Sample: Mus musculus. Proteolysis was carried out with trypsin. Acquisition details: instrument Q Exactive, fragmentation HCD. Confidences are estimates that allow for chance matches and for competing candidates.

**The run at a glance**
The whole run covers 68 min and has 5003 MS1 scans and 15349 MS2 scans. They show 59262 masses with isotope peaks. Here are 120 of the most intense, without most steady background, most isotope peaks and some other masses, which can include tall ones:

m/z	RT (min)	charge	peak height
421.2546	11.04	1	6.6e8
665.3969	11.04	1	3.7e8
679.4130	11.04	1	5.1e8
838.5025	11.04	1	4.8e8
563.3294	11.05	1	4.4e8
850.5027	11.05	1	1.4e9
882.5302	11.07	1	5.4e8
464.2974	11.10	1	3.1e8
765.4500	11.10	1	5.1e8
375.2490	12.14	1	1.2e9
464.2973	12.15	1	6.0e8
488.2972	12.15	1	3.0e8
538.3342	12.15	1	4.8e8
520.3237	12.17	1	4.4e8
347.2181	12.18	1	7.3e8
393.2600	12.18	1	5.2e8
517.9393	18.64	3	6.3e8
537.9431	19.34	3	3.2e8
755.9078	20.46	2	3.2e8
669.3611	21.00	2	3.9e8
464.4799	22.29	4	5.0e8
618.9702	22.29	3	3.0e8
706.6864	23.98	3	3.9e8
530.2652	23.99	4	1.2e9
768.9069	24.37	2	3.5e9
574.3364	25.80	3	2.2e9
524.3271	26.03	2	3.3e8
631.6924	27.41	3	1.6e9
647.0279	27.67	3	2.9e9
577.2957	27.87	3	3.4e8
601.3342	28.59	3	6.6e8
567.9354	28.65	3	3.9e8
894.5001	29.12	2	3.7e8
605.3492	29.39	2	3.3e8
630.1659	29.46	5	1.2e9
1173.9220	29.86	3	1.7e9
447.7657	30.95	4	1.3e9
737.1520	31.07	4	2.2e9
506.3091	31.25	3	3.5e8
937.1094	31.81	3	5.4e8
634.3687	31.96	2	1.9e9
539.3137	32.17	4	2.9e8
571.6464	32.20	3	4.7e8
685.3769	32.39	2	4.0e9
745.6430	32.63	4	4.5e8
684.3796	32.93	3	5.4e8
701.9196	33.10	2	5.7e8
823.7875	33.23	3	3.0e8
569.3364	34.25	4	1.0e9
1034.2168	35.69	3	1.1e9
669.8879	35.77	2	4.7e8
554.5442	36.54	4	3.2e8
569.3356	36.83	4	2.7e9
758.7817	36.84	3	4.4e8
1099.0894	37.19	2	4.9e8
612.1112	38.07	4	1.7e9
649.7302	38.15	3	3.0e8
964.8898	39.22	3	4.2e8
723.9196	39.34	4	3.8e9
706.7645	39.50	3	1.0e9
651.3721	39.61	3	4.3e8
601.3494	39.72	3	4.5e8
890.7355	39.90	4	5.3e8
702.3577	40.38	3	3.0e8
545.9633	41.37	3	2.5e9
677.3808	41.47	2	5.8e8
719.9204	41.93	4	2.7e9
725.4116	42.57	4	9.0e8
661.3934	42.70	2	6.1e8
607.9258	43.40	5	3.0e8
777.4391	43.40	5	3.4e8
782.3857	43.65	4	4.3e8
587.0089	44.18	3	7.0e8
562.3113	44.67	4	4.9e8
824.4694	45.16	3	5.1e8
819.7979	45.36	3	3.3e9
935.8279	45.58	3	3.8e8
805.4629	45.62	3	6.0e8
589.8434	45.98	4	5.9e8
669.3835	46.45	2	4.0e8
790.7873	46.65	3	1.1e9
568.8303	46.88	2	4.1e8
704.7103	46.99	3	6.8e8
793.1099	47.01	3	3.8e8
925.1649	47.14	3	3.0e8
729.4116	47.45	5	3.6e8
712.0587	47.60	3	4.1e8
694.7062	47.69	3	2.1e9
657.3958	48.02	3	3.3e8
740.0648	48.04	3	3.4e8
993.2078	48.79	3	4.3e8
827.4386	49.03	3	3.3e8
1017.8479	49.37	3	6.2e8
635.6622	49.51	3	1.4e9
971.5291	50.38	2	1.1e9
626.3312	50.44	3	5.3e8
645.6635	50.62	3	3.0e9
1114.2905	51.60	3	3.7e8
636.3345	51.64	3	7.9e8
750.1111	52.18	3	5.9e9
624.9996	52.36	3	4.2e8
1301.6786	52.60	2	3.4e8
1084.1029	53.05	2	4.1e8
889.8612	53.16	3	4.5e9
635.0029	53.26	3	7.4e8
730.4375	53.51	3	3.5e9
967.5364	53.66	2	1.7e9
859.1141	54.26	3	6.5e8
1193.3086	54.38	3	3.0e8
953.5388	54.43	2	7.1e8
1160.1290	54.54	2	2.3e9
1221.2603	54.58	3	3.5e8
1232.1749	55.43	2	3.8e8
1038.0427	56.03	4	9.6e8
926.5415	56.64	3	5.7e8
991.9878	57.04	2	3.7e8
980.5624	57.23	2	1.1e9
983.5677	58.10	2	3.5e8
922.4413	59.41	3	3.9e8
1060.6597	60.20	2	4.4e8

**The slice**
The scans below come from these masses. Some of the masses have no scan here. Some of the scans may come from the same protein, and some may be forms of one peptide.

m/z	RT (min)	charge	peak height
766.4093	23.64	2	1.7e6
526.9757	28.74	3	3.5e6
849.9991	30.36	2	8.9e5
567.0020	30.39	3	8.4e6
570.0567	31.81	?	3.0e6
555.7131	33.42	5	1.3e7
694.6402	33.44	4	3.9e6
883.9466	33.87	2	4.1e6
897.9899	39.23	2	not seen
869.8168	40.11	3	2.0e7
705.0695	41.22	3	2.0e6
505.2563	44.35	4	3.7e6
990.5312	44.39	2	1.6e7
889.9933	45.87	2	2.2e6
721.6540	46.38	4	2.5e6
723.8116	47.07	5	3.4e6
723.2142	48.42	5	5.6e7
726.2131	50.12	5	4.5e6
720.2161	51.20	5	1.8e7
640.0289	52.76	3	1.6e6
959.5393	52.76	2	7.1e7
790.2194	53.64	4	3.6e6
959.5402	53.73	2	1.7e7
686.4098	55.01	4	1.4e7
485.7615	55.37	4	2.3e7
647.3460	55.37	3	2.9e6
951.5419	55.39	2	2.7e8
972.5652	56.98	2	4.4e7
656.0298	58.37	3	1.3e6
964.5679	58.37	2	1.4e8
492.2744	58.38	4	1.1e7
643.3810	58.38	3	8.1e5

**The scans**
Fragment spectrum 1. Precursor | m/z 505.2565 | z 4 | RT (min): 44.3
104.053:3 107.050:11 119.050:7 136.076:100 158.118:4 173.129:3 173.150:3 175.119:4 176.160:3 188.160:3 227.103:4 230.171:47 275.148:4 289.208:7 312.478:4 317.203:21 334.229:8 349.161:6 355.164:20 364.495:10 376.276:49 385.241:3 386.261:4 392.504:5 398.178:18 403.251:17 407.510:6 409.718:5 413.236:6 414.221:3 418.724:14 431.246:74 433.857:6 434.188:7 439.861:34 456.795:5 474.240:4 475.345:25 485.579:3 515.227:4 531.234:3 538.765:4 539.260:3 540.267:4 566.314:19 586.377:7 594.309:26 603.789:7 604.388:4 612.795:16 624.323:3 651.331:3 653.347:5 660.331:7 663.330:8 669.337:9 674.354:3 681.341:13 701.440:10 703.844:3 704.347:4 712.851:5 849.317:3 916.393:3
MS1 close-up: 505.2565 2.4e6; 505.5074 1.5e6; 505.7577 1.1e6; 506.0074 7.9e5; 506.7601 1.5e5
Top hit: unassigned

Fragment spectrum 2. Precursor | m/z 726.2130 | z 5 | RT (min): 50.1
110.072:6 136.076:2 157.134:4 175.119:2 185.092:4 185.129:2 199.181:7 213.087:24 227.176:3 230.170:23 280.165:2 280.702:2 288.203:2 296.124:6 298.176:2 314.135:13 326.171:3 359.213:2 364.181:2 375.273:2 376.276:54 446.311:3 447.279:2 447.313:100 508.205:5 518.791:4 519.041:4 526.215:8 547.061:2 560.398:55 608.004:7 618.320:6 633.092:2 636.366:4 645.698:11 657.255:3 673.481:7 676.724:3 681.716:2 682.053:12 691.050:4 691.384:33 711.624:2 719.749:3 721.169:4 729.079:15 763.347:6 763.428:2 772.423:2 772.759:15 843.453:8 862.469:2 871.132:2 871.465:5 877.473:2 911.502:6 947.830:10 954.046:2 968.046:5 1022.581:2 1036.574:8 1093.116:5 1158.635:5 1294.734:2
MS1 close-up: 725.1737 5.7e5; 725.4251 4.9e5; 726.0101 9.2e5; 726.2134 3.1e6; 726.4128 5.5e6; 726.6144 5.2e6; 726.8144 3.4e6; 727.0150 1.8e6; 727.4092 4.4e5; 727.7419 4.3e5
Top hit: [TMT6plex]-EAW[Dioxidation]DK[TMT6plex]DK[TMT6plex]TQIHIMPDTPDIILAK[TMT6plex]
Confidence: highly likely, 85%
Next best: something else (less likely, 15%)
Source protein: Nebulin (Neb, A0A571BF58)
Explained peaks:
376.276  y1
447.313  y2
560.398  y3
280.702  y3++
673.481  y4
359.213  b1
763.347  b4
618.320  b6++
911.502  b9++
608.004  b9+++
968.046  b10++
645.698  b10+++
1036.574  b11++
691.384  b11+++
1093.116  b12++
729.079  b12+++
1158.635  b13++
772.759  b13+++
843.453  b15+++
947.830  b18+++
157.134  int LA-CO
185.092  int PD-CO
185.129  int LA
199.181  int II-CO
213.087  int PD
227.176  int II
296.124  int PDT-H2O
314.135  int PDT
326.171  int PDI
526.215  int PDTPD
110.072  H immonium
230.170  intact tag

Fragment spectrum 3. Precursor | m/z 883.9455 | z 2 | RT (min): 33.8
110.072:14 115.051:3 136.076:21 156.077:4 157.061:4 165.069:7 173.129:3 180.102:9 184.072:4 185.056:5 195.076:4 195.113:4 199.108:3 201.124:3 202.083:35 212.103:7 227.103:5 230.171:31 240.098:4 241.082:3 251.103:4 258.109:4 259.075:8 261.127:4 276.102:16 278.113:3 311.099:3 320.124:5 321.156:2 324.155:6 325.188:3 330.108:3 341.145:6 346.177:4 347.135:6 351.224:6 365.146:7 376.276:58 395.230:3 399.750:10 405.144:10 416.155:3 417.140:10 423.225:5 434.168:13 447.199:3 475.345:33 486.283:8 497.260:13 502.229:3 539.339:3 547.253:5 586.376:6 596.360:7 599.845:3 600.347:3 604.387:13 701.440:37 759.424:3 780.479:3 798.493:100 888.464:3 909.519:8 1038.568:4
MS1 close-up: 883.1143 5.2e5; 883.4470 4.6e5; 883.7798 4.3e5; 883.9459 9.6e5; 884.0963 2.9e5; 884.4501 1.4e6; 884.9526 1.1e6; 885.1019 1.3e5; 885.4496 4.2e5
Top hit: SNYSIM[Oxidation]QEPPEVK[TMT6plex]
Confidence: almost certain, 99%
Next best: none found
Source protein: Nebulin (Neb, A0A571BF58)
Explained peaks:
376.276  y1
475.345  y2
604.387  y3
701.440  y4
798.493  y5
202.083  b2
365.146  b3
586.376  y3-H2O
780.479  y5-H2O
909.519  y6-H2O
1038.568  y7-NH3
184.072  b2-H2O
185.056  b2-NH3
347.135  b3-H2O
434.168  b4-H2O
547.253  b5-H2O
173.129  int SI-CO
195.113  int PP
199.108  int EP-CO
201.124  int SI
227.103  int EP
240.098  int QE-H2O
251.103  int YS
258.109  int QE
261.127  int IM[Oxidation]
276.102  int M[Oxidation]Q
278.113  int NY
324.155  int EPP
405.144  int M[Oxidation]QE
423.225  int PPEV
136.076  Y immonium
230.171  intact tag

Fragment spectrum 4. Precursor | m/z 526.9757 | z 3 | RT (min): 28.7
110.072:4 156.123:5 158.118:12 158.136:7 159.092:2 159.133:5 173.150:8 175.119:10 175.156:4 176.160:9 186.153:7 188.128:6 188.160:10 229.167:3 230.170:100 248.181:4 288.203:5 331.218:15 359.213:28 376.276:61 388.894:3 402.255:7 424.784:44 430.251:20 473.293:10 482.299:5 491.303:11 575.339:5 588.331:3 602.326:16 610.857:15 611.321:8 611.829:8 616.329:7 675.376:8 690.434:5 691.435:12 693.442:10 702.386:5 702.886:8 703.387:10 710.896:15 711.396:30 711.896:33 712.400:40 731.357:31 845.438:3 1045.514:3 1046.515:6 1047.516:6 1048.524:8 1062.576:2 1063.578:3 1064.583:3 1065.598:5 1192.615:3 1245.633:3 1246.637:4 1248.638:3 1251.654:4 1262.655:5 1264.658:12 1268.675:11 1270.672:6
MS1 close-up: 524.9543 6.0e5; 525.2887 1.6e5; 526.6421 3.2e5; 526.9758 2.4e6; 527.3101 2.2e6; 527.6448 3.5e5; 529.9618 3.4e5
Top hit: [TMT6plex]-EAWDK[TMT6plex]DK[TMT6plex]
Confidence: almost certain, 99%
Next best: none found
Source protein: Nebulin (Neb, A0A571BF58)
Explained peaks:
376.276  y1
491.303  y2
424.784  y3++
482.299  y4++
575.339  y5++
610.857  y6++
359.213  b1
430.251  b2
616.329  b3
731.357  b4
602.326  b6++
473.293  y2-H2O
331.218  a1
402.255  a2
588.331  a3
159.092  W immonium
230.170  intact tag

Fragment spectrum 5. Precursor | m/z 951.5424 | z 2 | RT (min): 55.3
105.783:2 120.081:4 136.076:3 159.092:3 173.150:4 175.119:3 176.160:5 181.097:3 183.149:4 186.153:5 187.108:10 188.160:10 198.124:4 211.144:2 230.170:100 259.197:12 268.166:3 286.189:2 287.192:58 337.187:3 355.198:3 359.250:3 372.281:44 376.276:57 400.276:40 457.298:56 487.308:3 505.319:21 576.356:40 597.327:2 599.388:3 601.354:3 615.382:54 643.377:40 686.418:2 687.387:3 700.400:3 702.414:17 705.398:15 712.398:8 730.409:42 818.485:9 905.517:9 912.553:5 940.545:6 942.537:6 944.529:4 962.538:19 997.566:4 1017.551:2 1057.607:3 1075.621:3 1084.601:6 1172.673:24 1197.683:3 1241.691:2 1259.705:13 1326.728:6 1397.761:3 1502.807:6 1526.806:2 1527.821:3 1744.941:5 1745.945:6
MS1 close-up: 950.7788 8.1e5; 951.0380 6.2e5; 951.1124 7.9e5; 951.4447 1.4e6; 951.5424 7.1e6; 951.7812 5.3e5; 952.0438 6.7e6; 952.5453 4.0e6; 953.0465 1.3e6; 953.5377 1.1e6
Top hit: [TMT6plex]-GIGWSPLGSLEAEK[TMT6plex]
Confidence: almost certain, 99%
Next best: none found
Source protein: Nebulin (Neb, A0A571BF58)
Explained peaks:
376.276  y1
505.319  y2
576.356  y3
705.398  y4
818.485  y5
905.517  y6
962.538  y7
1075.621  y8
1172.673  y9
1259.705  y10
1502.807  y12
287.192  b1
400.276  b2
457.298  b3
643.377  b4
730.409  b5
940.545  b7
997.566  b8
1084.601  b9
1197.683  b10
1326.728  b11
1397.761  b12
1526.806  b13
359.250  y1-NH3
487.308  y2-H2O
687.387  y4-H2O
944.529  y7-H2O
1057.607  y8-H2O
1241.691  y10-H2O
712.398  b5-H2O
259.197  a1
372.281  a2
615.382  a4
702.414  a5
912.553  a7
942.537  prec-H2O++
183.149  int PL-CO
211.144  int PL
268.166  int PLG
355.198  int SPLG
597.327  int PLGSLE
159.092  W immonium
230.170  intact tag
1527.821  b13 M+1

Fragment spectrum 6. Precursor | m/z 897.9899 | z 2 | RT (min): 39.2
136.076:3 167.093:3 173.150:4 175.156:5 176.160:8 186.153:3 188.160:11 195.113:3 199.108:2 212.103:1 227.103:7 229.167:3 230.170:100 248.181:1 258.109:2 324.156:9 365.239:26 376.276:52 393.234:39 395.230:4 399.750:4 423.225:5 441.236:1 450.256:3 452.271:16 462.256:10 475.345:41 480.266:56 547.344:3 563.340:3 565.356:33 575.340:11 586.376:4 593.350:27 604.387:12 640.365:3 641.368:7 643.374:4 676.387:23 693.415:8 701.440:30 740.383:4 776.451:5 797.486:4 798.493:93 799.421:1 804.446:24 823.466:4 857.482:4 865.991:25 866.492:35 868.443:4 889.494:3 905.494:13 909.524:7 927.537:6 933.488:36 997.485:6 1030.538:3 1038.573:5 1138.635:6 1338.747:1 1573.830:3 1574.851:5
Compared with scan 3, the neutral mass is about 28.09 Da heavier. Shared peaks include scan 3's y1, y2, y3, y4 and y5. Shifted by that mass: that scan's b3 to 393.234 (b1 here).
Top hit: [TMT6plex]-YSIM[Oxidation]QEPPEVK[TMT6plex]
Confidence: almost certain, 99%
Next best: none found
Source protein: Nebulin (Neb, A0A571BF58)
Explained peaks:
376.276  y1
475.345  y2
604.387  y3
701.440  y4
798.493  y5
399.750  y5++
927.537  y6
393.234  b1
480.266  b2
593.350  b3
740.383  b4
868.443  b5
997.485  b6
586.376  y3-H2O
909.524  y6-H2O
1038.573  y7-NH3
1138.635  y8-CH4SO
1338.747  y10-CH4SO
462.256  b2-H2O
575.340  b3-H2O
676.387  b4-CH4SO
804.446  b5-CH4SO
933.488  b6-CH4SO
1030.538  b7-CH4SO
365.239  a1
452.271  a2
565.356  a3
865.991  prec-CH4SO++
195.113  int PP
199.108  int EP-CO
227.103  int EP
258.109  int QE
324.156  int EPP
423.225  int PPEV
136.076  Y immonium
230.170  intact tag
866.492  prec-CH4SO++ M+1

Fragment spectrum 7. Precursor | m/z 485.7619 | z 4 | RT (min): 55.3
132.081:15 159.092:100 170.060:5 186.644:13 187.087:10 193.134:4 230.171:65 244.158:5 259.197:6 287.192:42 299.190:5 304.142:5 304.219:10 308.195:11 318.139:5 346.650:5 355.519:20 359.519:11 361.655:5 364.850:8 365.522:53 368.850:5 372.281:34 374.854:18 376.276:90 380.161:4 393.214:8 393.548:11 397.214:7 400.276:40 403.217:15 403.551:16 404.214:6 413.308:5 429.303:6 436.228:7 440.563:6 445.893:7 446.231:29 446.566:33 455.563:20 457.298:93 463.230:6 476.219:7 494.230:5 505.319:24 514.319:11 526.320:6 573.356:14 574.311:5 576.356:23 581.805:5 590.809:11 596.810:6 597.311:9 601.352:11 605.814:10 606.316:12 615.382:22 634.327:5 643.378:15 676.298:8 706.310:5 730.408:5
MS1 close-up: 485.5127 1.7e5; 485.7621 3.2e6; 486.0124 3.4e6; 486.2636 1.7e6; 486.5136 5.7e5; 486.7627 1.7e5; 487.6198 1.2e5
Relative to scan 5, this peptide measures about 37.95 Da heavier. Recurring here: that scan's b1, b2, b3, b4, b5, y1, y2 and y3.
Top hit: [TMT6plex]-GIGWSPLGSLEAEK[TMT6plex], carrying a calcium ion in place of two protons (+37.947 Da) at an undetermined site
Confidence: highly likely, 90%
Next best: none found
Source protein: Nebulin (Neb, A0A571BF58)
Explained peaks:
376.276  y1
505.319  y2
576.356  y3
605.814  y9++
287.192  b1
400.276  b2
457.298  b3
643.378  b4
730.408  b5
244.158  y2-H2O++
463.230  y6-H2O++
596.810  y9-H2O++
259.197  a1
372.281  a2
429.303  a3
615.382  a4
159.092  W immonium
230.171  intact tag
597.311  y9-H2O++ M+1
606.316  y9++ M+1

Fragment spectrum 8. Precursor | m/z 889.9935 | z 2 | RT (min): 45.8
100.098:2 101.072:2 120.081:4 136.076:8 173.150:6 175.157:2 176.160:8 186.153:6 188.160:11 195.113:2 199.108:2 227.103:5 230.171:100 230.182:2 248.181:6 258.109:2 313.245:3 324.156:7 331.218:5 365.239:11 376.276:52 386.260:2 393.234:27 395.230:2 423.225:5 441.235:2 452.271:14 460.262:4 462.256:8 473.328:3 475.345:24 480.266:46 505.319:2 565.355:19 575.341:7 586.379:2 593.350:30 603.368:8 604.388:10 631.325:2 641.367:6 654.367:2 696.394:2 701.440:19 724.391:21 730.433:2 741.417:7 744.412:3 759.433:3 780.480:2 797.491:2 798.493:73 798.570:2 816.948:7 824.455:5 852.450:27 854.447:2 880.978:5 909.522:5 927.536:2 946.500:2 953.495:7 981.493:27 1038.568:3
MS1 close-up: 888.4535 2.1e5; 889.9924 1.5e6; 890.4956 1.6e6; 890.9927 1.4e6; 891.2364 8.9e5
Against scan 6, this peptide measures about 15.99 Da lighter. Shared peaks include that scan's b2, b3, y1, y2, y3, y4, y5 and y6. Shifted by that mass: scan 6's b4 to 724.391, b5 to 852.450, b6 to 981.493.
Top hit: [TMT6plex]-YSIMQEPPEVK[TMT6plex]
Confidence: almost certain, 99%
Next best: none found
Source protein: Nebulin (Neb, A0A571BF58)
Explained peaks:
376.276  y1
475.345  y2
604.388  y3
701.440  y4
798.493  y5
927.536  y6
393.234  b1
480.266  b2
593.350  b3
724.391  b4
852.450  b5
981.493  b6
586.379  y3-H2O
780.480  y5-H2O
909.522  y6-H2O
1038.568  y7-NH3
462.256  b2-H2O
575.341  b3-H2O
365.239  a1
452.271  a2
565.355  a3
696.394  a4
824.455  a5
953.495  a6
195.113  int PP
199.108  int EP-CO
227.103  int EP
258.109  int QE
324.156  int EPP
423.225  int PPEV
101.072  Q immonium
136.076  Y immonium
230.171  intact tag

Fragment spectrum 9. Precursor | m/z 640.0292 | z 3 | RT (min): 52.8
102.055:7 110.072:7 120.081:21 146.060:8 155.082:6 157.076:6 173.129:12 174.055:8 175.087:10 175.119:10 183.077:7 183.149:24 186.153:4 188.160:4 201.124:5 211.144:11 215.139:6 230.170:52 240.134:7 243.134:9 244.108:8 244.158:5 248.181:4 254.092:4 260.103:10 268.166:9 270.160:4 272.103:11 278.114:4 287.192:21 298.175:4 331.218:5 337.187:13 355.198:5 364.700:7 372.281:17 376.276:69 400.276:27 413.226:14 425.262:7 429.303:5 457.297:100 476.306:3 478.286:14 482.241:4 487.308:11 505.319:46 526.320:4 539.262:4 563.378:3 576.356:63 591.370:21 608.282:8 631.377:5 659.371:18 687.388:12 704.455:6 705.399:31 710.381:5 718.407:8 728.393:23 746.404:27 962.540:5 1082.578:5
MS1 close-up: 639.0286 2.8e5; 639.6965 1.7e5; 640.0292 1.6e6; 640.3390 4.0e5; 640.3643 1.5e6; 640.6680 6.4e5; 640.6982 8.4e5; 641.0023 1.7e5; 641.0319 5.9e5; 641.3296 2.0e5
Relative to scan 5, this peptide measures about 16.00 Da heavier. Shared peaks include that scan's b1, b2, b3, y1, y2, y3, y4 and y7. Shifted by that mass: scan 5's b4 to 659.371, b5 to 746.404.
Top hit: [TMT6plex]-GIGW[Oxidation]SPLGSLEAEK[TMT6plex]
Confidence: highly likely, 90%
Next best: none found
Source protein: Nebulin (Neb, A0A571BF58)
Explained peaks:
376.276  y1
505.319  y2
576.356  y3
705.399  y4
962.540  y7
287.192  b1
400.276  b2
457.297  b3
659.371  b4
746.404  b5
487.308  y2-H2O
244.158  y2-H2O++
687.388  y4-H2O
728.393  b5-H2O
1082.578  b9-H2O
372.281  a2
429.303  a3
631.377  a4
718.407  a5
173.129  int SL-CO
183.149  int PL-CO
201.124  int SL
211.144  int PL
215.139  int LE-CO
243.134  int LE
260.103  int GW[Oxidation]
268.166  int PLG
298.175  int SPL
355.198  int SPLG
102.055  E immonium
230.170  intact tag

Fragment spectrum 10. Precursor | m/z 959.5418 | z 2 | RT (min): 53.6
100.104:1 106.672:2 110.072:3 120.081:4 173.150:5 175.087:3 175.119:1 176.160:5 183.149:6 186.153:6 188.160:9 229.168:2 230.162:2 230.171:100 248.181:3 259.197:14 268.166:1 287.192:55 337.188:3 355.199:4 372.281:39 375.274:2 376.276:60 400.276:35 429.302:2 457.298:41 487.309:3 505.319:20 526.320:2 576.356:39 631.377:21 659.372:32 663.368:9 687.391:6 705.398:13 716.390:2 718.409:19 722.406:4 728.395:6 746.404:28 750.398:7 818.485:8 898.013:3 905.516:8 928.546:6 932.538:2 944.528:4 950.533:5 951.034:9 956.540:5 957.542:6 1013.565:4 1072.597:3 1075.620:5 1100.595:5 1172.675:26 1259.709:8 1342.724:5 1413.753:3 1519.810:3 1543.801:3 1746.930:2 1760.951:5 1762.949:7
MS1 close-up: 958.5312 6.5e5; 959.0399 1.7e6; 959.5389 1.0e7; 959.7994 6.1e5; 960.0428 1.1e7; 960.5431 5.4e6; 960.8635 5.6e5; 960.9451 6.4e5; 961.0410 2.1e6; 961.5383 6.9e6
Same neutral mass as scan 9, at another charge. The peaks in common include that scan's b2, b3, b4, b5, y1, y2, y3 and y4.
Top hit: [TMT6plex]-GIGW[Oxidation]SPLGSLEAEK[TMT6plex]
Confidence: highly likely, 90%
Next best: none found
Source protein: Nebulin (Neb, A0A571BF58)
Explained peaks:
376.276  y1
505.319  y2
576.356  y3
705.398  y4
818.485  y5
905.516  y6
1075.620  y8
1172.675  y9
1259.709  y10
287.192  b1
400.276  b2
457.298  b3
659.372  b4
746.404  b5
956.540  b7
1013.565  b8
1100.595  b9
1342.724  b11
1413.753  b12
487.309  y2-H2O
687.391  y4-H2O
944.528  y7-H2O
728.395  b5-H2O
259.197  a1
372.281  a2
429.302  a3
631.377  a4
718.409  a5
928.546  a7
1072.597  a9
950.533  prec-H2O++
951.034  prec-NH3++
268.166  int PLG
355.199  int SPLG
230.171  intact tag
957.542  b7 M+1

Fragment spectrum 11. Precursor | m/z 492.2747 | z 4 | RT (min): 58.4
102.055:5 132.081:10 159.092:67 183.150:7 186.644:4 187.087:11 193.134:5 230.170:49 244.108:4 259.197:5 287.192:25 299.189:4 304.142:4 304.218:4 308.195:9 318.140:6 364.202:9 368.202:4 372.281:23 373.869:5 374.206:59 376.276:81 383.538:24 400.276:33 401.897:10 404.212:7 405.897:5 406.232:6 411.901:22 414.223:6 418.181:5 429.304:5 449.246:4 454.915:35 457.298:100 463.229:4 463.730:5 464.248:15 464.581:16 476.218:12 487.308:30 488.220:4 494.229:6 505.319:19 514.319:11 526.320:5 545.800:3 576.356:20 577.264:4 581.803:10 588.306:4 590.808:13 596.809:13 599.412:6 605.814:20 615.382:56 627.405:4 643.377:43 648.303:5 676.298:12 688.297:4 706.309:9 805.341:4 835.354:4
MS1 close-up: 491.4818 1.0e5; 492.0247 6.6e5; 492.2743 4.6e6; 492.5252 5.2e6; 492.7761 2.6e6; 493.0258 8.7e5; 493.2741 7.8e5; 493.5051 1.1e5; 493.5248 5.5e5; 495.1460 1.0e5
Top hit: [TMT6plex]-GIGWLPLGSLEAEK[TMT6plex] + a calcium ion in place of two protons (+37.947 Da) (site open)
Confidence: highly likely, 90%
Next best: none found
Source protein: Nebulin (Neb, A0A571BF58)
Explained peaks:
376.276  y1
505.319  y2
576.356  y3
605.814  y9++
287.192  b1
400.276  b2
457.298  b3
643.377  b4
487.308  y2-H2O
463.229  y6-H2O++
596.809  y9-H2O++
259.197  a1
372.281  a2
429.304  a3
615.382  a4
244.108  int GW
102.055  E immonium
159.092  W immonium
230.170  intact tag

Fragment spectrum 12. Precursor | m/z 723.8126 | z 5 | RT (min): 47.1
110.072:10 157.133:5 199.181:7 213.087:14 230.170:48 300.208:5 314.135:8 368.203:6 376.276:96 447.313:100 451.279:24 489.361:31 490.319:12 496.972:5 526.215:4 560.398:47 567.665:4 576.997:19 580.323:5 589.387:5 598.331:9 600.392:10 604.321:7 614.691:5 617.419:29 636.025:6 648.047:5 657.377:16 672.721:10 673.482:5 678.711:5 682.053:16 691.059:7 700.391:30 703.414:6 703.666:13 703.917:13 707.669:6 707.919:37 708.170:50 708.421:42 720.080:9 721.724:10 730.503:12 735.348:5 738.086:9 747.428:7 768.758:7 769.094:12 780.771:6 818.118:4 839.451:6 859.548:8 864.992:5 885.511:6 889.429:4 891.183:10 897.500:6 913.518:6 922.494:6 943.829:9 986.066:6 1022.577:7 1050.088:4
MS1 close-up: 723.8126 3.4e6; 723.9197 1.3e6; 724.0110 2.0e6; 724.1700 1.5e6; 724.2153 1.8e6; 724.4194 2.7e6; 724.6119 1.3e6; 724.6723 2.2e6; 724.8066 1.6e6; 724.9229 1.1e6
Against scan 2, this peptide measures about 12.00 Da lighter. Recurring here: that scan's y1, y2, y3 and y4. Shifted by that mass, divided by the ion's charge: that scan's b13+++ to 768.758, b15+++ to 839.451, b18+++ to 943.829.
Top hit: [TMT6plex]-EAW[Trp->Kynurenin]DK[TMT6plex]DK[TMT6plex]TQIHIM[Oxidation]PDTPDIILAK[TMT6plex]
Confidence: about even, 60%
Next best: [TMT6plex]-EAW[Trp->Kynurenin]DK[TMT6plex]DK[TMT6plex]TQIHIMPDTP[Oxidation]DIILAK[TMT6plex] (less likely, 10%); [TMT6plex]-EAW[Trp->Kynurenin]DK[TMT6plex]DK[TMT6plex]TQIHIMP[Oxidation]DTPDIILAK[TMT6plex] (less likely, 10%); something else (less likely, 20%)
Source protein: Nebulin (Neb, A0A571BF58)
Explained peaks, assuming the first:
376.276  y1
447.313  y2
560.398  y3
673.482  y4
735.348  b4
604.321  b6++
897.500  b9++
1022.577  b11++
682.053  b11+++
768.758  b13+++
839.451  b15+++
943.829  b18+++
314.135  int PDT
526.215  int PDTPD
110.072  H immonium
230.170  intact tag
769.094  b13+++ M+1

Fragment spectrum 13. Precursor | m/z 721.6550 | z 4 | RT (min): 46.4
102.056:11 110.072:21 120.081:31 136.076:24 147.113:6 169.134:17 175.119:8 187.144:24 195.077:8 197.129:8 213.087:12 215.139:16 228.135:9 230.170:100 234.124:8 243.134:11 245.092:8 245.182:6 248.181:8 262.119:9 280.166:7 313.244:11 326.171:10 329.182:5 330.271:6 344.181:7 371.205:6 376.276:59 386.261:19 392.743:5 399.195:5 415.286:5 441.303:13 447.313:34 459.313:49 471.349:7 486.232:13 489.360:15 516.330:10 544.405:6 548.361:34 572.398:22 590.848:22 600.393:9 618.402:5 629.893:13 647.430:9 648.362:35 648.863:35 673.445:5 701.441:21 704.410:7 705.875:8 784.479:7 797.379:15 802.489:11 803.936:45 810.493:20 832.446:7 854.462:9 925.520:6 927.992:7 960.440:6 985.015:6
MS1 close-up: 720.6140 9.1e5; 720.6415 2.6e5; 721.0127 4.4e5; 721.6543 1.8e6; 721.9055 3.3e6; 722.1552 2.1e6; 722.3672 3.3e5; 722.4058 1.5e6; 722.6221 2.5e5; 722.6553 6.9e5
Top hit: TK[TMT6plex]IETLNFTPVDDRVDYVTAK[TMT6plex]
Confidence: almost certain, 99%
Next best: none found
Source protein: Nebulin (Neb, A0A571BF58)
Explained peaks:
376.276  y1
447.313  y2
548.361  y3
647.430  y4
810.493  y5
925.520  y6
590.848  y8++
648.362  y9++
705.875  y10++
803.936  y12++
854.462  y13++
927.992  y14++
985.015  y15++
459.313  b2
572.398  b3
701.441  b4
802.489  b5
441.303  b2-H2O
784.479  b5-H2O
392.743  b5-H2O++
544.405  a3
673.445  a4
169.134  int PV-CO
187.144  int TL-CO
197.129  int PV
215.139  int TL
228.135  int LN
234.124  int NF-CO
243.134  int IE
262.119  int NF
326.171  int IET-H2O
329.182  int TLN
344.181  int IET
371.205  int DRV
471.349  int K[TMT6plex]I
486.232  int VDDR
600.393  int K[TMT6plex]IE
102.056  E immonium
120.081  F immonium
136.076  Y immonium
230.170  intact tag
648.863  y9++ M+1

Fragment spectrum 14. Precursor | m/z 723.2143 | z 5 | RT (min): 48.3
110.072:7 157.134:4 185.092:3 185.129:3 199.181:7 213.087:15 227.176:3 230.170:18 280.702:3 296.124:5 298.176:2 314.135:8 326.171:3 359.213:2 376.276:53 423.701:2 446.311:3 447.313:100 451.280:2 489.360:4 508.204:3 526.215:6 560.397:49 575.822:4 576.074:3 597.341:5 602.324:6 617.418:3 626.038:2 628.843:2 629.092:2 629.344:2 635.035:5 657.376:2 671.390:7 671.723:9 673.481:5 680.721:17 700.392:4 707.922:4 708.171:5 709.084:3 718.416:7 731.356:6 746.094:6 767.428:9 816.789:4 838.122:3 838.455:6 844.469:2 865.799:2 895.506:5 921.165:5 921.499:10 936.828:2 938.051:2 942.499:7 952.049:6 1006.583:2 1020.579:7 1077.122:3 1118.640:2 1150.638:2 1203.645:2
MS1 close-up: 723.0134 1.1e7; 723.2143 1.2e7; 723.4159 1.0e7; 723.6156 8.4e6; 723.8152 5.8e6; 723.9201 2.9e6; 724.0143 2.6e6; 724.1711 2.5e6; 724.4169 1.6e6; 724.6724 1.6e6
Top hit: [TMT6plex]-EAWDK[TMT6plex]DK[TMT6plex]TQIHIM[Oxidation]PDTPDIILAK[TMT6plex] selected as M+1
Confidence: highly likely, 95%
Next best: none found
Source protein: Nebulin (Neb, A0A571BF58)
Explained peaks:
376.276  y1
447.313  y2
560.397  y3
280.702  y3++
673.481  y4
359.213  b1
731.356  b4
1203.645  b6
602.324  b6++
895.506  b9++
597.341  b9+++
952.049  b10++
635.035  b10+++
1020.579  b11++
680.721  b11+++
1077.122  b12++
718.416  b12+++
1150.638  b13++
767.428  b13+++
838.122  b15+++
942.499  b18+++
157.134  int LA-CO
185.092  int PD-CO
185.129  int LA
199.181  int II-CO
213.087  int PD
227.176  int II
296.124  int PDT-H2O
314.135  int PDT
326.171  int PDI
526.215  int PDTPD
110.072  H immonium
230.170  intact tag
838.455  b15+++ M+1

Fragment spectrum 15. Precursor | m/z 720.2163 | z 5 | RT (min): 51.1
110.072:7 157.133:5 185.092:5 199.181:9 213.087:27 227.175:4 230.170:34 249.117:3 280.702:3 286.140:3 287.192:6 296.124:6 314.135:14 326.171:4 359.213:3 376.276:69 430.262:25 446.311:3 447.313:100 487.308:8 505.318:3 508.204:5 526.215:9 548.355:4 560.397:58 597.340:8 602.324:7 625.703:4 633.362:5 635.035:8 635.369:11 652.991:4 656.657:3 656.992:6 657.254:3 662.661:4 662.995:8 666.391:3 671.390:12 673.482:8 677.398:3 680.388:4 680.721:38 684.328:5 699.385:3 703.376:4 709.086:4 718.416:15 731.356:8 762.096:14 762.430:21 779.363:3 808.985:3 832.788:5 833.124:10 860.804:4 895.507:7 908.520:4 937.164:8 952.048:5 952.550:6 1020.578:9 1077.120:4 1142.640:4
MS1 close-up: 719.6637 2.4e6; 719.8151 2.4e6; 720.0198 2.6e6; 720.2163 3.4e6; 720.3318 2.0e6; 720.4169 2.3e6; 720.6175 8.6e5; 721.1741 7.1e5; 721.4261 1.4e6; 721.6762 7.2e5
Top hit: [TMT6plex]-EAWDK[TMT6plex]DK[TMT6plex]TQIHIMPDTPDIILAK[TMT6plex] selected as M+2
Confidence: almost certain, 99%
Next best: none found
Source protein: Nebulin (Neb, A0A571BF58)
Explained peaks:
376.276  y1
447.313  y2
560.397  y3
280.702  y3++
673.482  y4
359.213  b1
731.356  b4
602.324  b6++
895.507  b9++
597.340  b9+++
952.048  b10++
635.035  b10+++
1020.578  b11++
680.721  b11+++
1077.120  b12++
718.416  b12+++
1142.640  b13++
762.096  b13+++
832.788  b15+++
937.164  b18+++
185.092  int PD-CO
199.181  int II-CO
213.087  int PD
227.175  int II
296.124  int PDT-H2O
314.135  int PDT
326.171  int PDI
526.215  int PDTPD
110.072  H immonium
230.170  intact tag
635.369  b10+++ M+1
762.430  b13+++ M+1
833.124  b15+++ M+1
952.550  b10++ M+1

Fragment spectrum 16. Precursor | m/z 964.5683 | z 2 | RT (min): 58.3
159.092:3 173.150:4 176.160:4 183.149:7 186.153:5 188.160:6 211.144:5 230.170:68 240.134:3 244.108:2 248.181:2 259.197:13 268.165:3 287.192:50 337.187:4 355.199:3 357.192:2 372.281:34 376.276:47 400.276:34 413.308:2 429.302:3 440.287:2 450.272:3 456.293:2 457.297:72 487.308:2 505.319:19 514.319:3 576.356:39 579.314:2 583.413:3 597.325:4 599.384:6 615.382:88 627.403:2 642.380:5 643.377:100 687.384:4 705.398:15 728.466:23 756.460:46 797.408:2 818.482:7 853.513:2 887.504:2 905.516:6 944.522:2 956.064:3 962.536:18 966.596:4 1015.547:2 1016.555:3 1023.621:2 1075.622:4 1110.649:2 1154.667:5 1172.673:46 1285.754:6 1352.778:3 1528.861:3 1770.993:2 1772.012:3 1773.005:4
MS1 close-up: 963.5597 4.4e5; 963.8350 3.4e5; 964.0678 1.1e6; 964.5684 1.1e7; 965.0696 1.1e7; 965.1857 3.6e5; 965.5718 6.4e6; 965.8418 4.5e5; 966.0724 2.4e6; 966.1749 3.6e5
Relative to scan 11, this peptide measures about 37.95 Da lighter. Recurring here: that scan's b1, b2, b3, b4, y1, y2 and y3.
Top hit: [TMT6plex]-GIGWLPLGSLEAEK[TMT6plex]
Confidence: almost certain, 99%
Next best: none found
Source protein: Nebulin (Neb, A0A571BF58)
Explained peaks:
376.276  y1
505.319  y2
576.356  y3
705.398  y4
818.482  y5
905.516  y6
962.536  y7
1075.622  y8
1172.673  y9
1285.754  y10
1528.861  y12
287.192  b1
400.276  b2
457.297  b3
643.377  b4
756.460  b5
853.513  b6
966.596  b7
1023.621  b8
1110.649  b9
1352.778  b11
487.308  y2-H2O
687.384  y4-H2O
887.504  y6-H2O
944.522  y7-H2O
1154.667  y9-H2O
259.197  a1
372.281  a2
429.302  a3
615.382  a4
728.466  a5
183.149  int LP-CO
211.144  int LP
244.108  int GW
268.165  int PLG
355.199  int PLGS
357.192  int IGW
597.325  int PLGSLE
159.092  W immonium
230.170  intact tag

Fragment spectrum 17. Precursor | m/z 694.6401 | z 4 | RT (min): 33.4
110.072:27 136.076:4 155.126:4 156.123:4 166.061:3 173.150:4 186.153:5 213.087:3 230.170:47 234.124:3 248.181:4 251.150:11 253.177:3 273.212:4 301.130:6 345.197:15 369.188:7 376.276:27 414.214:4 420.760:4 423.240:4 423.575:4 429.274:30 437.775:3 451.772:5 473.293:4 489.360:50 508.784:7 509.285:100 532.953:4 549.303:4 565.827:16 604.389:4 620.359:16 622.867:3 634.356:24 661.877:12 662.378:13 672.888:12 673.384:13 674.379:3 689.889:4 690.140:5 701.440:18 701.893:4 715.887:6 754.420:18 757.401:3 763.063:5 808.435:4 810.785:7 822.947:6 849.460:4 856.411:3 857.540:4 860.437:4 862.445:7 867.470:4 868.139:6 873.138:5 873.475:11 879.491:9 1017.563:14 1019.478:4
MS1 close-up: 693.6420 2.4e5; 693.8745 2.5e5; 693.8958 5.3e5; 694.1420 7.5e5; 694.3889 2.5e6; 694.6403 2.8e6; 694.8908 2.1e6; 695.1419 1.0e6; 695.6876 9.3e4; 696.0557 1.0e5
Top hit: [TMT6plex]-DAK[TMT6plex]EN[Deamidated]LHYTTVADRPDIK[TMT6plex] selected as M+1
Confidence: highly likely, 90%
Next best: none found
Source protein: Nebulin (Neb, A0A571BF58)
Explained peaks:
376.276  y1
489.360  y2
604.389  y3
701.440  y4
857.540  y5
429.274  y5++
672.888  y10++
754.420  y11++
822.947  y12++
879.491  y13++
810.785  y17+++
345.197  b1
451.772  b4++
1017.563  b5
509.285  b5++
565.827  b6++
634.356  b7++
423.240  b7+++
715.887  b8++
420.760  y5-NH3++
757.401  b9-H2O++
689.889  prec-H2O++++
213.087  int PD
251.150  int LH
301.130  int HY
369.188  int DRP
414.214  int LHY
110.072  H immonium
136.076  Y immonium
230.170  intact tag
423.575  b7+++ M+1
673.384  y10++ M+1
690.140  prec-H2O++++ M+1

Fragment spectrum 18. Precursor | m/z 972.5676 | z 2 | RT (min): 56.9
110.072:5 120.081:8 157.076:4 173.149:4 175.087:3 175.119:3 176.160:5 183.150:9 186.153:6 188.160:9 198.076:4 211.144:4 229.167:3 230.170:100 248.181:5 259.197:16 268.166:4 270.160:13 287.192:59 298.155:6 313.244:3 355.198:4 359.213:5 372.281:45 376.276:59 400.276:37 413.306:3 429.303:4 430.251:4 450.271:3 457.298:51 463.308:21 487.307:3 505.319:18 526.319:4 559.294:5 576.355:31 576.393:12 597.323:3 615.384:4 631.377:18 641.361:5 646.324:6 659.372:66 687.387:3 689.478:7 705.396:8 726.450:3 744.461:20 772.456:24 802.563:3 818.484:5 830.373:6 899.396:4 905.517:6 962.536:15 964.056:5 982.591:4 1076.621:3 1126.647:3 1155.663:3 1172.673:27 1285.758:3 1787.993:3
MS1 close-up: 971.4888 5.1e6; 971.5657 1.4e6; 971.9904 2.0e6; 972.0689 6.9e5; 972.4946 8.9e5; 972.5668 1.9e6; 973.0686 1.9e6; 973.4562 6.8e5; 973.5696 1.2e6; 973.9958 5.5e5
Relative to scan 16, this peptide measures about 16.00 Da heavier. Recurring here: scan 16's y2, y3, y4, y5, y6, y7, y9 and y10. Moved by the same mass: that scan's b4 to 659.372, b5 to 772.456, b7 to 982.591, b9 to 1126.647.
Top hit: [TMT6plex]-GIGW[Oxidation]LPLGSLEAEK[TMT6plex]
Confidence: highly likely, 90%
Next best: none found
Source protein: Nebulin (Neb, A0A571BF58)
Explained peaks:
376.276  y1
505.319  y2
576.355  y3
705.396  y4
818.484  y5
905.517  y6
962.536  y7
1172.673  y9
1285.758  y10
287.192  b1
400.276  b2
457.298  b3
659.372  b4
772.456  b5
982.591  b7
1126.647  b9
487.307  y2-H2O
687.387  y4-H2O
641.361  b4-H2O
259.197  a1
372.281  a2
429.303  a3
631.377  a4
744.461  a5
964.056  prec-NH3++
183.150  int LP-CO
211.144  int LP
268.166  int PLG
355.198  int PLGS
597.323  int PLGSLE
230.170  intact tag

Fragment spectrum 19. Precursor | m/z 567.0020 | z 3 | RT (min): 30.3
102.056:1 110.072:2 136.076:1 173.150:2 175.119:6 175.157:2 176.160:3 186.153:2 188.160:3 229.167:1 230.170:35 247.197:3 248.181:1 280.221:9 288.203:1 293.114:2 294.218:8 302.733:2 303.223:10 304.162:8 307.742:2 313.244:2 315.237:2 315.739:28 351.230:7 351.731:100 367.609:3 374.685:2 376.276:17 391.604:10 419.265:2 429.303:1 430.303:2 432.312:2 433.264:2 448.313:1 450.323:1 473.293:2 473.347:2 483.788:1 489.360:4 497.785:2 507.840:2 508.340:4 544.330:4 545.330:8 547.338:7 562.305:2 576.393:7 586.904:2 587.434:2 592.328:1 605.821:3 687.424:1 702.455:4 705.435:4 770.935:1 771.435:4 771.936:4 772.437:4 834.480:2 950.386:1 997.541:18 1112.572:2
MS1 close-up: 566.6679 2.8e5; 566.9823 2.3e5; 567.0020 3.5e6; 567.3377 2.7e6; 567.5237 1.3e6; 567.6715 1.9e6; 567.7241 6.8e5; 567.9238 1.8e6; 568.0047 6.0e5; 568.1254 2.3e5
Top hit: [TMT6plex]-K[TMT6plex]DYEESIK[TMT6plex]
Confidence: almost certain, 99%
Next best: none found
Source protein: Nebulin (Neb, A0A571BF58)
Explained peaks:
376.276  y1
489.360  y2
576.393  y3
705.435  y4
834.480  y5
997.541  y6
1112.572  y7
587.434  b1
294.218  b1++
702.455  b2
351.731  b2++
433.264  b3++
497.785  b4++
562.305  b5++
605.821  b6++
687.424  y4-H2O
293.114  int YE
102.056  E immonium
136.076  Y immonium
230.170  intact tag

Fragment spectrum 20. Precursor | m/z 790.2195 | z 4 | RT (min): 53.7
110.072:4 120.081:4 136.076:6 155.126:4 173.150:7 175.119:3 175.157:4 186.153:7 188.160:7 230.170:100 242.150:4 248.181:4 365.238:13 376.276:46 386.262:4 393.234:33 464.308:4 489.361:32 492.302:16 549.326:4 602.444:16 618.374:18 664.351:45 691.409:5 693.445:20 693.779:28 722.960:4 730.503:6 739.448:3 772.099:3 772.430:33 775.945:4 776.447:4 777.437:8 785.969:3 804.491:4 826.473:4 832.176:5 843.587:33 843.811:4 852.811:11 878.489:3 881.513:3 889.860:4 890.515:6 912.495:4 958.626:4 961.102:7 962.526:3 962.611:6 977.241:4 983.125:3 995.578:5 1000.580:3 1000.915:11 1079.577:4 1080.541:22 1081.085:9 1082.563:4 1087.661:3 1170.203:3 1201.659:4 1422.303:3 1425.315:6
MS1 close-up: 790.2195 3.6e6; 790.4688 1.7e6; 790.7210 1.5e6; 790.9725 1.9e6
Top hit: [TMT6plex]-YVGDITSDIK[TMT6plex]YK[TMT6plex]EDLQILK[TMT6plex]
Confidence: almost certain, 99%
Next best: none found
Source protein: Nebulin (Neb, A0A571BF58)
Explained peaks:
376.276  y1
489.361  y2
602.444  y3
730.503  y4
843.587  y5
1087.661  y7
722.960  y8++
804.491  y9++
983.125  y10++
693.445  y11+++
832.176  y15+++
393.234  b1
492.302  b2
549.326  b3
664.351  b4
777.437  b5
878.489  b6
1080.541  b8
775.945  b10++
772.430  b14+++
852.811  b16+++
365.238  a1
464.308  a2
785.969  prec-NH3++++
242.150  int LQ
136.076  Y immonium
230.170  intact tag
693.779  y11+++ M+1
776.447  b10++ M+1

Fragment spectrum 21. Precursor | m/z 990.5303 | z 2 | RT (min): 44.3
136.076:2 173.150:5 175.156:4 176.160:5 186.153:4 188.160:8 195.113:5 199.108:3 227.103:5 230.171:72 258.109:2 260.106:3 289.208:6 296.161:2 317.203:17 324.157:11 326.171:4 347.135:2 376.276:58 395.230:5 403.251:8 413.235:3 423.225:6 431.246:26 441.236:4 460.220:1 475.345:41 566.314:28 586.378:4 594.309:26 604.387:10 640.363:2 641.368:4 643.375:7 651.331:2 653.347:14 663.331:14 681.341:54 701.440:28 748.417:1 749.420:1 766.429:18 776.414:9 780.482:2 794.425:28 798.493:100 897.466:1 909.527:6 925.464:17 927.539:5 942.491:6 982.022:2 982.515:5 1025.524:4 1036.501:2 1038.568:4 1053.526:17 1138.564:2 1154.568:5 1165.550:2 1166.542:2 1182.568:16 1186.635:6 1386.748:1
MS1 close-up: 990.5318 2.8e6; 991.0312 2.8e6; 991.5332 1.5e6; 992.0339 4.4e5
Relative to scan 8, the neutral mass is about 201.07 Da heavier. The peaks in common include that scan's y1, y2, y3, y4, y5 and y6. Shifted by that mass: that scan's b1 to 594.309 (b3 here), b2 to 681.341 (b4 here), b3 to 794.425 (b5 here), b4 to 925.464 (b6 here), b5 to 1053.526 (b7 here).
Top hit: [TMT6plex]-SNYSIMQEPPEVK[TMT6plex]
Confidence: almost certain, 99%
Next best: none found
Source protein: Nebulin (Neb, A0A571BF58)
Explained peaks:
376.276  y1
475.345  y2
604.387  y3
701.440  y4
798.493  y5
927.539  y6
1186.635  y8
1386.748  y10
317.203  b1
431.246  b2
594.309  b3
681.341  b4
794.425  b5
925.464  b6
1053.526  b7
1182.568  b8
586.378  y3-H2O
780.482  y5-H2O
909.527  y6-H2O
1038.568  y7-NH3
413.235  b2-H2O
663.331  b4-H2O
776.414  b5-H2O
1036.501  b7-NH3
1165.550  b8-NH3
289.208  a1
403.251  a2
566.314  a3
653.347  a4
766.429  a5
897.466  a6
1025.524  a7
1154.568  a8
982.022  prec-NH3++
195.113  int PP
199.108  int EP-CO
227.103  int EP
258.109  int QE
260.106  int MQ
324.157  int EPP
326.171  int PEV
423.225  int PPEV
460.220  int SIMQ
136.076  Y immonium
230.171  intact tag

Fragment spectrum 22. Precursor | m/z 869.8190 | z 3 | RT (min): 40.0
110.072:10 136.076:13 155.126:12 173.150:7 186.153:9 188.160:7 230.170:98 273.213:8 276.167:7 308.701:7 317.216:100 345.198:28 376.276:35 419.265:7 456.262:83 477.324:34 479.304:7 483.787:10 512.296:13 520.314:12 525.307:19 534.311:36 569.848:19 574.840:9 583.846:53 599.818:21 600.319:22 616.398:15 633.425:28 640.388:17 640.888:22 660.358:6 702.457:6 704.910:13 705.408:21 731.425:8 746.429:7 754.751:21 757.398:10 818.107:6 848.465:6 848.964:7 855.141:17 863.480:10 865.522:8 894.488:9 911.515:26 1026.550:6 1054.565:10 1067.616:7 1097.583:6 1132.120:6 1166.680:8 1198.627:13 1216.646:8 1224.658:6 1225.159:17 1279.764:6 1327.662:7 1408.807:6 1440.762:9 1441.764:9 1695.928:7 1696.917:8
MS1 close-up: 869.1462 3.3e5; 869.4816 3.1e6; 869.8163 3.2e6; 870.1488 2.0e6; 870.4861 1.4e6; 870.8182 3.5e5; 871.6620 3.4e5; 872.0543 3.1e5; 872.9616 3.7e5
Top hit: [TMT6plex]-DK[TMT6plex]YTTVLETADYDRTK[TMT6plex] selected as M+1
Confidence: almost certain, 99%
Next best: none found
Source protein: Nebulin (Neb, A0A571BF58)
Explained peaks:
376.276  y1
477.324  y2
633.425  y3
317.216  y3++
911.515  y5
456.262  y5++
1026.550  y6
1097.583  y7
1198.627  y8
599.818  y8++
1327.662  y9
1440.762  y10
754.751  y15+++
345.198  b1
702.457  b2
865.522  b3
483.787  b4++
1067.616  b5
534.311  b5++
1166.680  b6
583.846  b6++
1279.764  b7
640.388  b7++
1408.807  b8
704.910  b8++
1695.928  b11
848.465  b11++
616.398  y3-NH3
308.701  y3-NH3++
731.425  y4-NH3
894.488  y5-NH3
525.307  b5-H2O++
574.840  b6-H2O++
746.429  b9-H2O++
863.480  prec-H2O+++
136.076  Y immonium
230.170  intact tag
600.319  y8++ M+1
640.888  b7++ M+1
705.408  b8++ M+1
848.964  b11++ M+1
1441.764  y10 M+1
1696.917  b11 M+1

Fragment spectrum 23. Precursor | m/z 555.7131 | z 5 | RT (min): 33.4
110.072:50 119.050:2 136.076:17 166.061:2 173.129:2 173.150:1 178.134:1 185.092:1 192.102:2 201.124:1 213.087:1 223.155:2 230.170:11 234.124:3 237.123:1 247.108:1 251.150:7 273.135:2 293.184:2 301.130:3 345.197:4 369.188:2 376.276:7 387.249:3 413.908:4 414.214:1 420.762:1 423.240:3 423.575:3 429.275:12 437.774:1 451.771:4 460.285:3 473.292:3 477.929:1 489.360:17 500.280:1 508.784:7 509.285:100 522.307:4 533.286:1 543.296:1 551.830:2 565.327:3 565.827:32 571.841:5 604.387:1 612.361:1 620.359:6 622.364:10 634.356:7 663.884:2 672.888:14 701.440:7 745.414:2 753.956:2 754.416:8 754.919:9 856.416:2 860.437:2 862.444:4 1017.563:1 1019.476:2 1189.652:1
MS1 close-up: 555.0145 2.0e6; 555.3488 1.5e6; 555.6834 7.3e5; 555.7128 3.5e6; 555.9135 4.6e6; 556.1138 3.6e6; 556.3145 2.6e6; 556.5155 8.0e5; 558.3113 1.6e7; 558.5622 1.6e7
Top hit: [TMT6plex]-DAK[TMT6plex]EN[Deamidated]LHYTTVADRPDIK[TMT6plex]
Confidence: almost certain, 99%
Next best: none found
Source protein: Nebulin (Neb, A0A571BF58)
Explained peaks:
376.276  y1
489.360  y2
604.387  y3
701.440  y4
429.275  y5++
522.307  y7++
571.841  y8++
622.364  y9++
672.888  y10++
754.416  y11++
345.197  b1
387.249  b3++
451.771  b4++
1017.563  b5
509.285  b5++
565.827  b6++
634.356  b7++
423.240  b7+++
420.762  y5-NH3++
663.884  y10-H2O++
745.414  y11-H2O++
500.280  b5-H2O++
173.129  int TV-CO
185.092  int PD-CO
201.124  int TV
213.087  int PD
223.155  int LH-CO
251.150  int LH
273.135  int HY-CO
301.130  int HY
369.188  int DRP
414.214  int LHY
110.072  H immonium
136.076  Y immonium
230.170  intact tag
423.575  b7+++ M+1
754.919  y11++ M+1

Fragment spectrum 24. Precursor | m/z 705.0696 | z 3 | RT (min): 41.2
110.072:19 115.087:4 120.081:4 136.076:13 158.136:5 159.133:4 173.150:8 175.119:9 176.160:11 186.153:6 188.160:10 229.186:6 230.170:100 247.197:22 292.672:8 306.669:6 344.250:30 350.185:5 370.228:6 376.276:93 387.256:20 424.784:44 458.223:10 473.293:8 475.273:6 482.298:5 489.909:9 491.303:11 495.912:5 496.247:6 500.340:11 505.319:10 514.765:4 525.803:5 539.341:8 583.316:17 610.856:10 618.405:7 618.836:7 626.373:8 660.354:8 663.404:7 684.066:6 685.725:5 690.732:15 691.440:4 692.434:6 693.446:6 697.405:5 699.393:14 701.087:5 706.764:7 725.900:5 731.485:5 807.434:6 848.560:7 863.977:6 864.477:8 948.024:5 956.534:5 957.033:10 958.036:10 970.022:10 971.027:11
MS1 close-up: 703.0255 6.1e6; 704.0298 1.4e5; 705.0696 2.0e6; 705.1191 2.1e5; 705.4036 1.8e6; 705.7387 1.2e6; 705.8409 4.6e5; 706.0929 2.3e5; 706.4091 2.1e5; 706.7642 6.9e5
Relative to scan 4, this peptide measures about 534.28 Da heavier. Shared peaks include scan 4's y1, y2, y3++, y4++ and y6++.
Top hit: [TMT6plex]-R[Deamidated]LYTEAWDK[TMT6plex]DK[TMT6plex]
Confidence: highly likely, 90%
Next best: none found
Source protein: Nebulin (Neb, A0A571BF58)
Explained peaks:
376.276  y1
491.303  y2
848.560  y3
424.784  y3++
482.298  y4++
610.856  y6++
725.900  y8++
807.434  y9++
863.977  y10++
387.256  b1
500.340  b2
663.404  b3
473.293  y2-H2O
699.393  prec-NH3+++
136.076  Y immonium
230.170  intact tag
864.477  y10++ M+1

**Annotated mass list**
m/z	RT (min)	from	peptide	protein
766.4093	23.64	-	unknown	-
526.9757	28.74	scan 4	[TMT6plex]-EAWDK[TMT6plex]DK[TMT6plex]	Neb
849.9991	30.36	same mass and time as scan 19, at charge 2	[TMT6plex]-K[TMT6plex]DYEESIK[TMT6plex]	Neb
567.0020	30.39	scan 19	[TMT6plex]-K[TMT6plex]DYEESIK[TMT6plex]	Neb
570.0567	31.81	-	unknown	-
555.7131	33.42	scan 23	[TMT6plex]-DAK[TMT6plex]EN[Deamidated]LHYTTVADRPDIK[TMT6plex]	Neb
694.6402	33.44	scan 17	[TMT6plex]-DAK[TMT6plex]EN[Deamidated]LHYTTVADRPDIK[TMT6plex] selected as M+1	Neb
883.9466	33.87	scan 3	SNYSIM[Oxidation]QEPPEVK[TMT6plex]	Neb
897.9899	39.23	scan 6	[TMT6plex]-YSIM[Oxidation]QEPPEVK[TMT6plex]	Neb
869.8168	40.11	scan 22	[TMT6plex]-DK[TMT6plex]YTTVLETADYDRTK[TMT6plex] selected as M+1	Neb
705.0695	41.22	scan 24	[TMT6plex]-R[Deamidated]LYTEAWDK[TMT6plex]DK[TMT6plex]	Neb
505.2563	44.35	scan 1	unknown	-
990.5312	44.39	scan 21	[TMT6plex]-SNYSIMQEPPEVK[TMT6plex]	Neb
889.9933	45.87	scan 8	[TMT6plex]-YSIMQEPPEVK[TMT6plex]	Neb
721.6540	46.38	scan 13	TK[TMT6plex]IETLNFTPVDDRVDYVTAK[TMT6plex]	Neb
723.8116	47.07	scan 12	[TMT6plex]-EAW[Trp->Kynurenin]DK[TMT6plex]DK[TMT6plex]TQIHIM[Oxidation]PDTPDIILAK[TMT6plex] (site uncertain)	Neb
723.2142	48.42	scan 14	[TMT6plex]-EAWDK[TMT6plex]DK[TMT6plex]TQIHIM[Oxidation]PDTPDIILAK[TMT6plex] selected as M+1	Neb
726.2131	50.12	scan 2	[TMT6plex]-EAW[Dioxidation]DK[TMT6plex]DK[TMT6plex]TQIHIMPDTPDIILAK[TMT6plex]	Neb
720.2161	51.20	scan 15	[TMT6plex]-EAWDK[TMT6plex]DK[TMT6plex]TQIHIMPDTPDIILAK[TMT6plex] selected as M+2	Neb
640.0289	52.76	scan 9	[TMT6plex]-GIGW[Oxidation]SPLGSLEAEK[TMT6plex]	Neb
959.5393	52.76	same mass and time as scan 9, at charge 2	[TMT6plex]-GIGW[Oxidation]SPLGSLEAEK[TMT6plex]	Neb
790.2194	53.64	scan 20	[TMT6plex]-YVGDITSDIK[TMT6plex]YK[TMT6plex]EDLQILK[TMT6plex]	Neb
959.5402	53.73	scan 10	[TMT6plex]-GIGW[Oxidation]SPLGSLEAEK[TMT6plex]	Neb
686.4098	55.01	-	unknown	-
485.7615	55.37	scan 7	[TMT6plex]-GIGWSPLGSLEAEK[TMT6plex], carrying a calcium ion in place of two protons (+37.947 Da) at an undetermined site	Neb
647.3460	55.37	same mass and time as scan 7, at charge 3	[TMT6plex]-GIGWSPLGSLEAEK[TMT6plex] + a calcium ion in place of two protons (+37.947 Da) (site open)	Neb
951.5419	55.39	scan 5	[TMT6plex]-GIGWSPLGSLEAEK[TMT6plex]	Neb
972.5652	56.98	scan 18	[TMT6plex]-GIGW[Oxidation]LPLGSLEAEK[TMT6plex]	Neb
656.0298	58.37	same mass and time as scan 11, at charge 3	[TMT6plex]-GIGWLPLGSLEAEK[TMT6plex] with a calcium ion in place of two protons (+37.947 Da) (unlocalised)	Neb
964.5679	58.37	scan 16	[TMT6plex]-GIGWLPLGSLEAEK[TMT6plex]	Neb
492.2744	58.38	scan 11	[TMT6plex]-GIGWLPLGSLEAEK[TMT6plex] and a calcium ion in place of two protons (+37.947 Da), position not fixed by the fragments	Neb
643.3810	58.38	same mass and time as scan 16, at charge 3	[TMT6plex]-GIGWLPLGSLEAEK[TMT6plex]	Neb

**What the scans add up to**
- Scans 2, 3, 4, 5, 6, 7, 8, 9, 10, 11, 12, 13, 14, 15, 16, 17, 18, 19, 20, 21, 22, 23 and 24: 12 peptides of Nebulin (Neb, A0A571BF58). These scans cover residues 1929-1942, 2416-2429, 2477-2499, 2959-2969, 4873-4893, 5402-5417, 5805-5823, 6459-6471, 6488-6505 and 6698-6705 of its 7523 residues.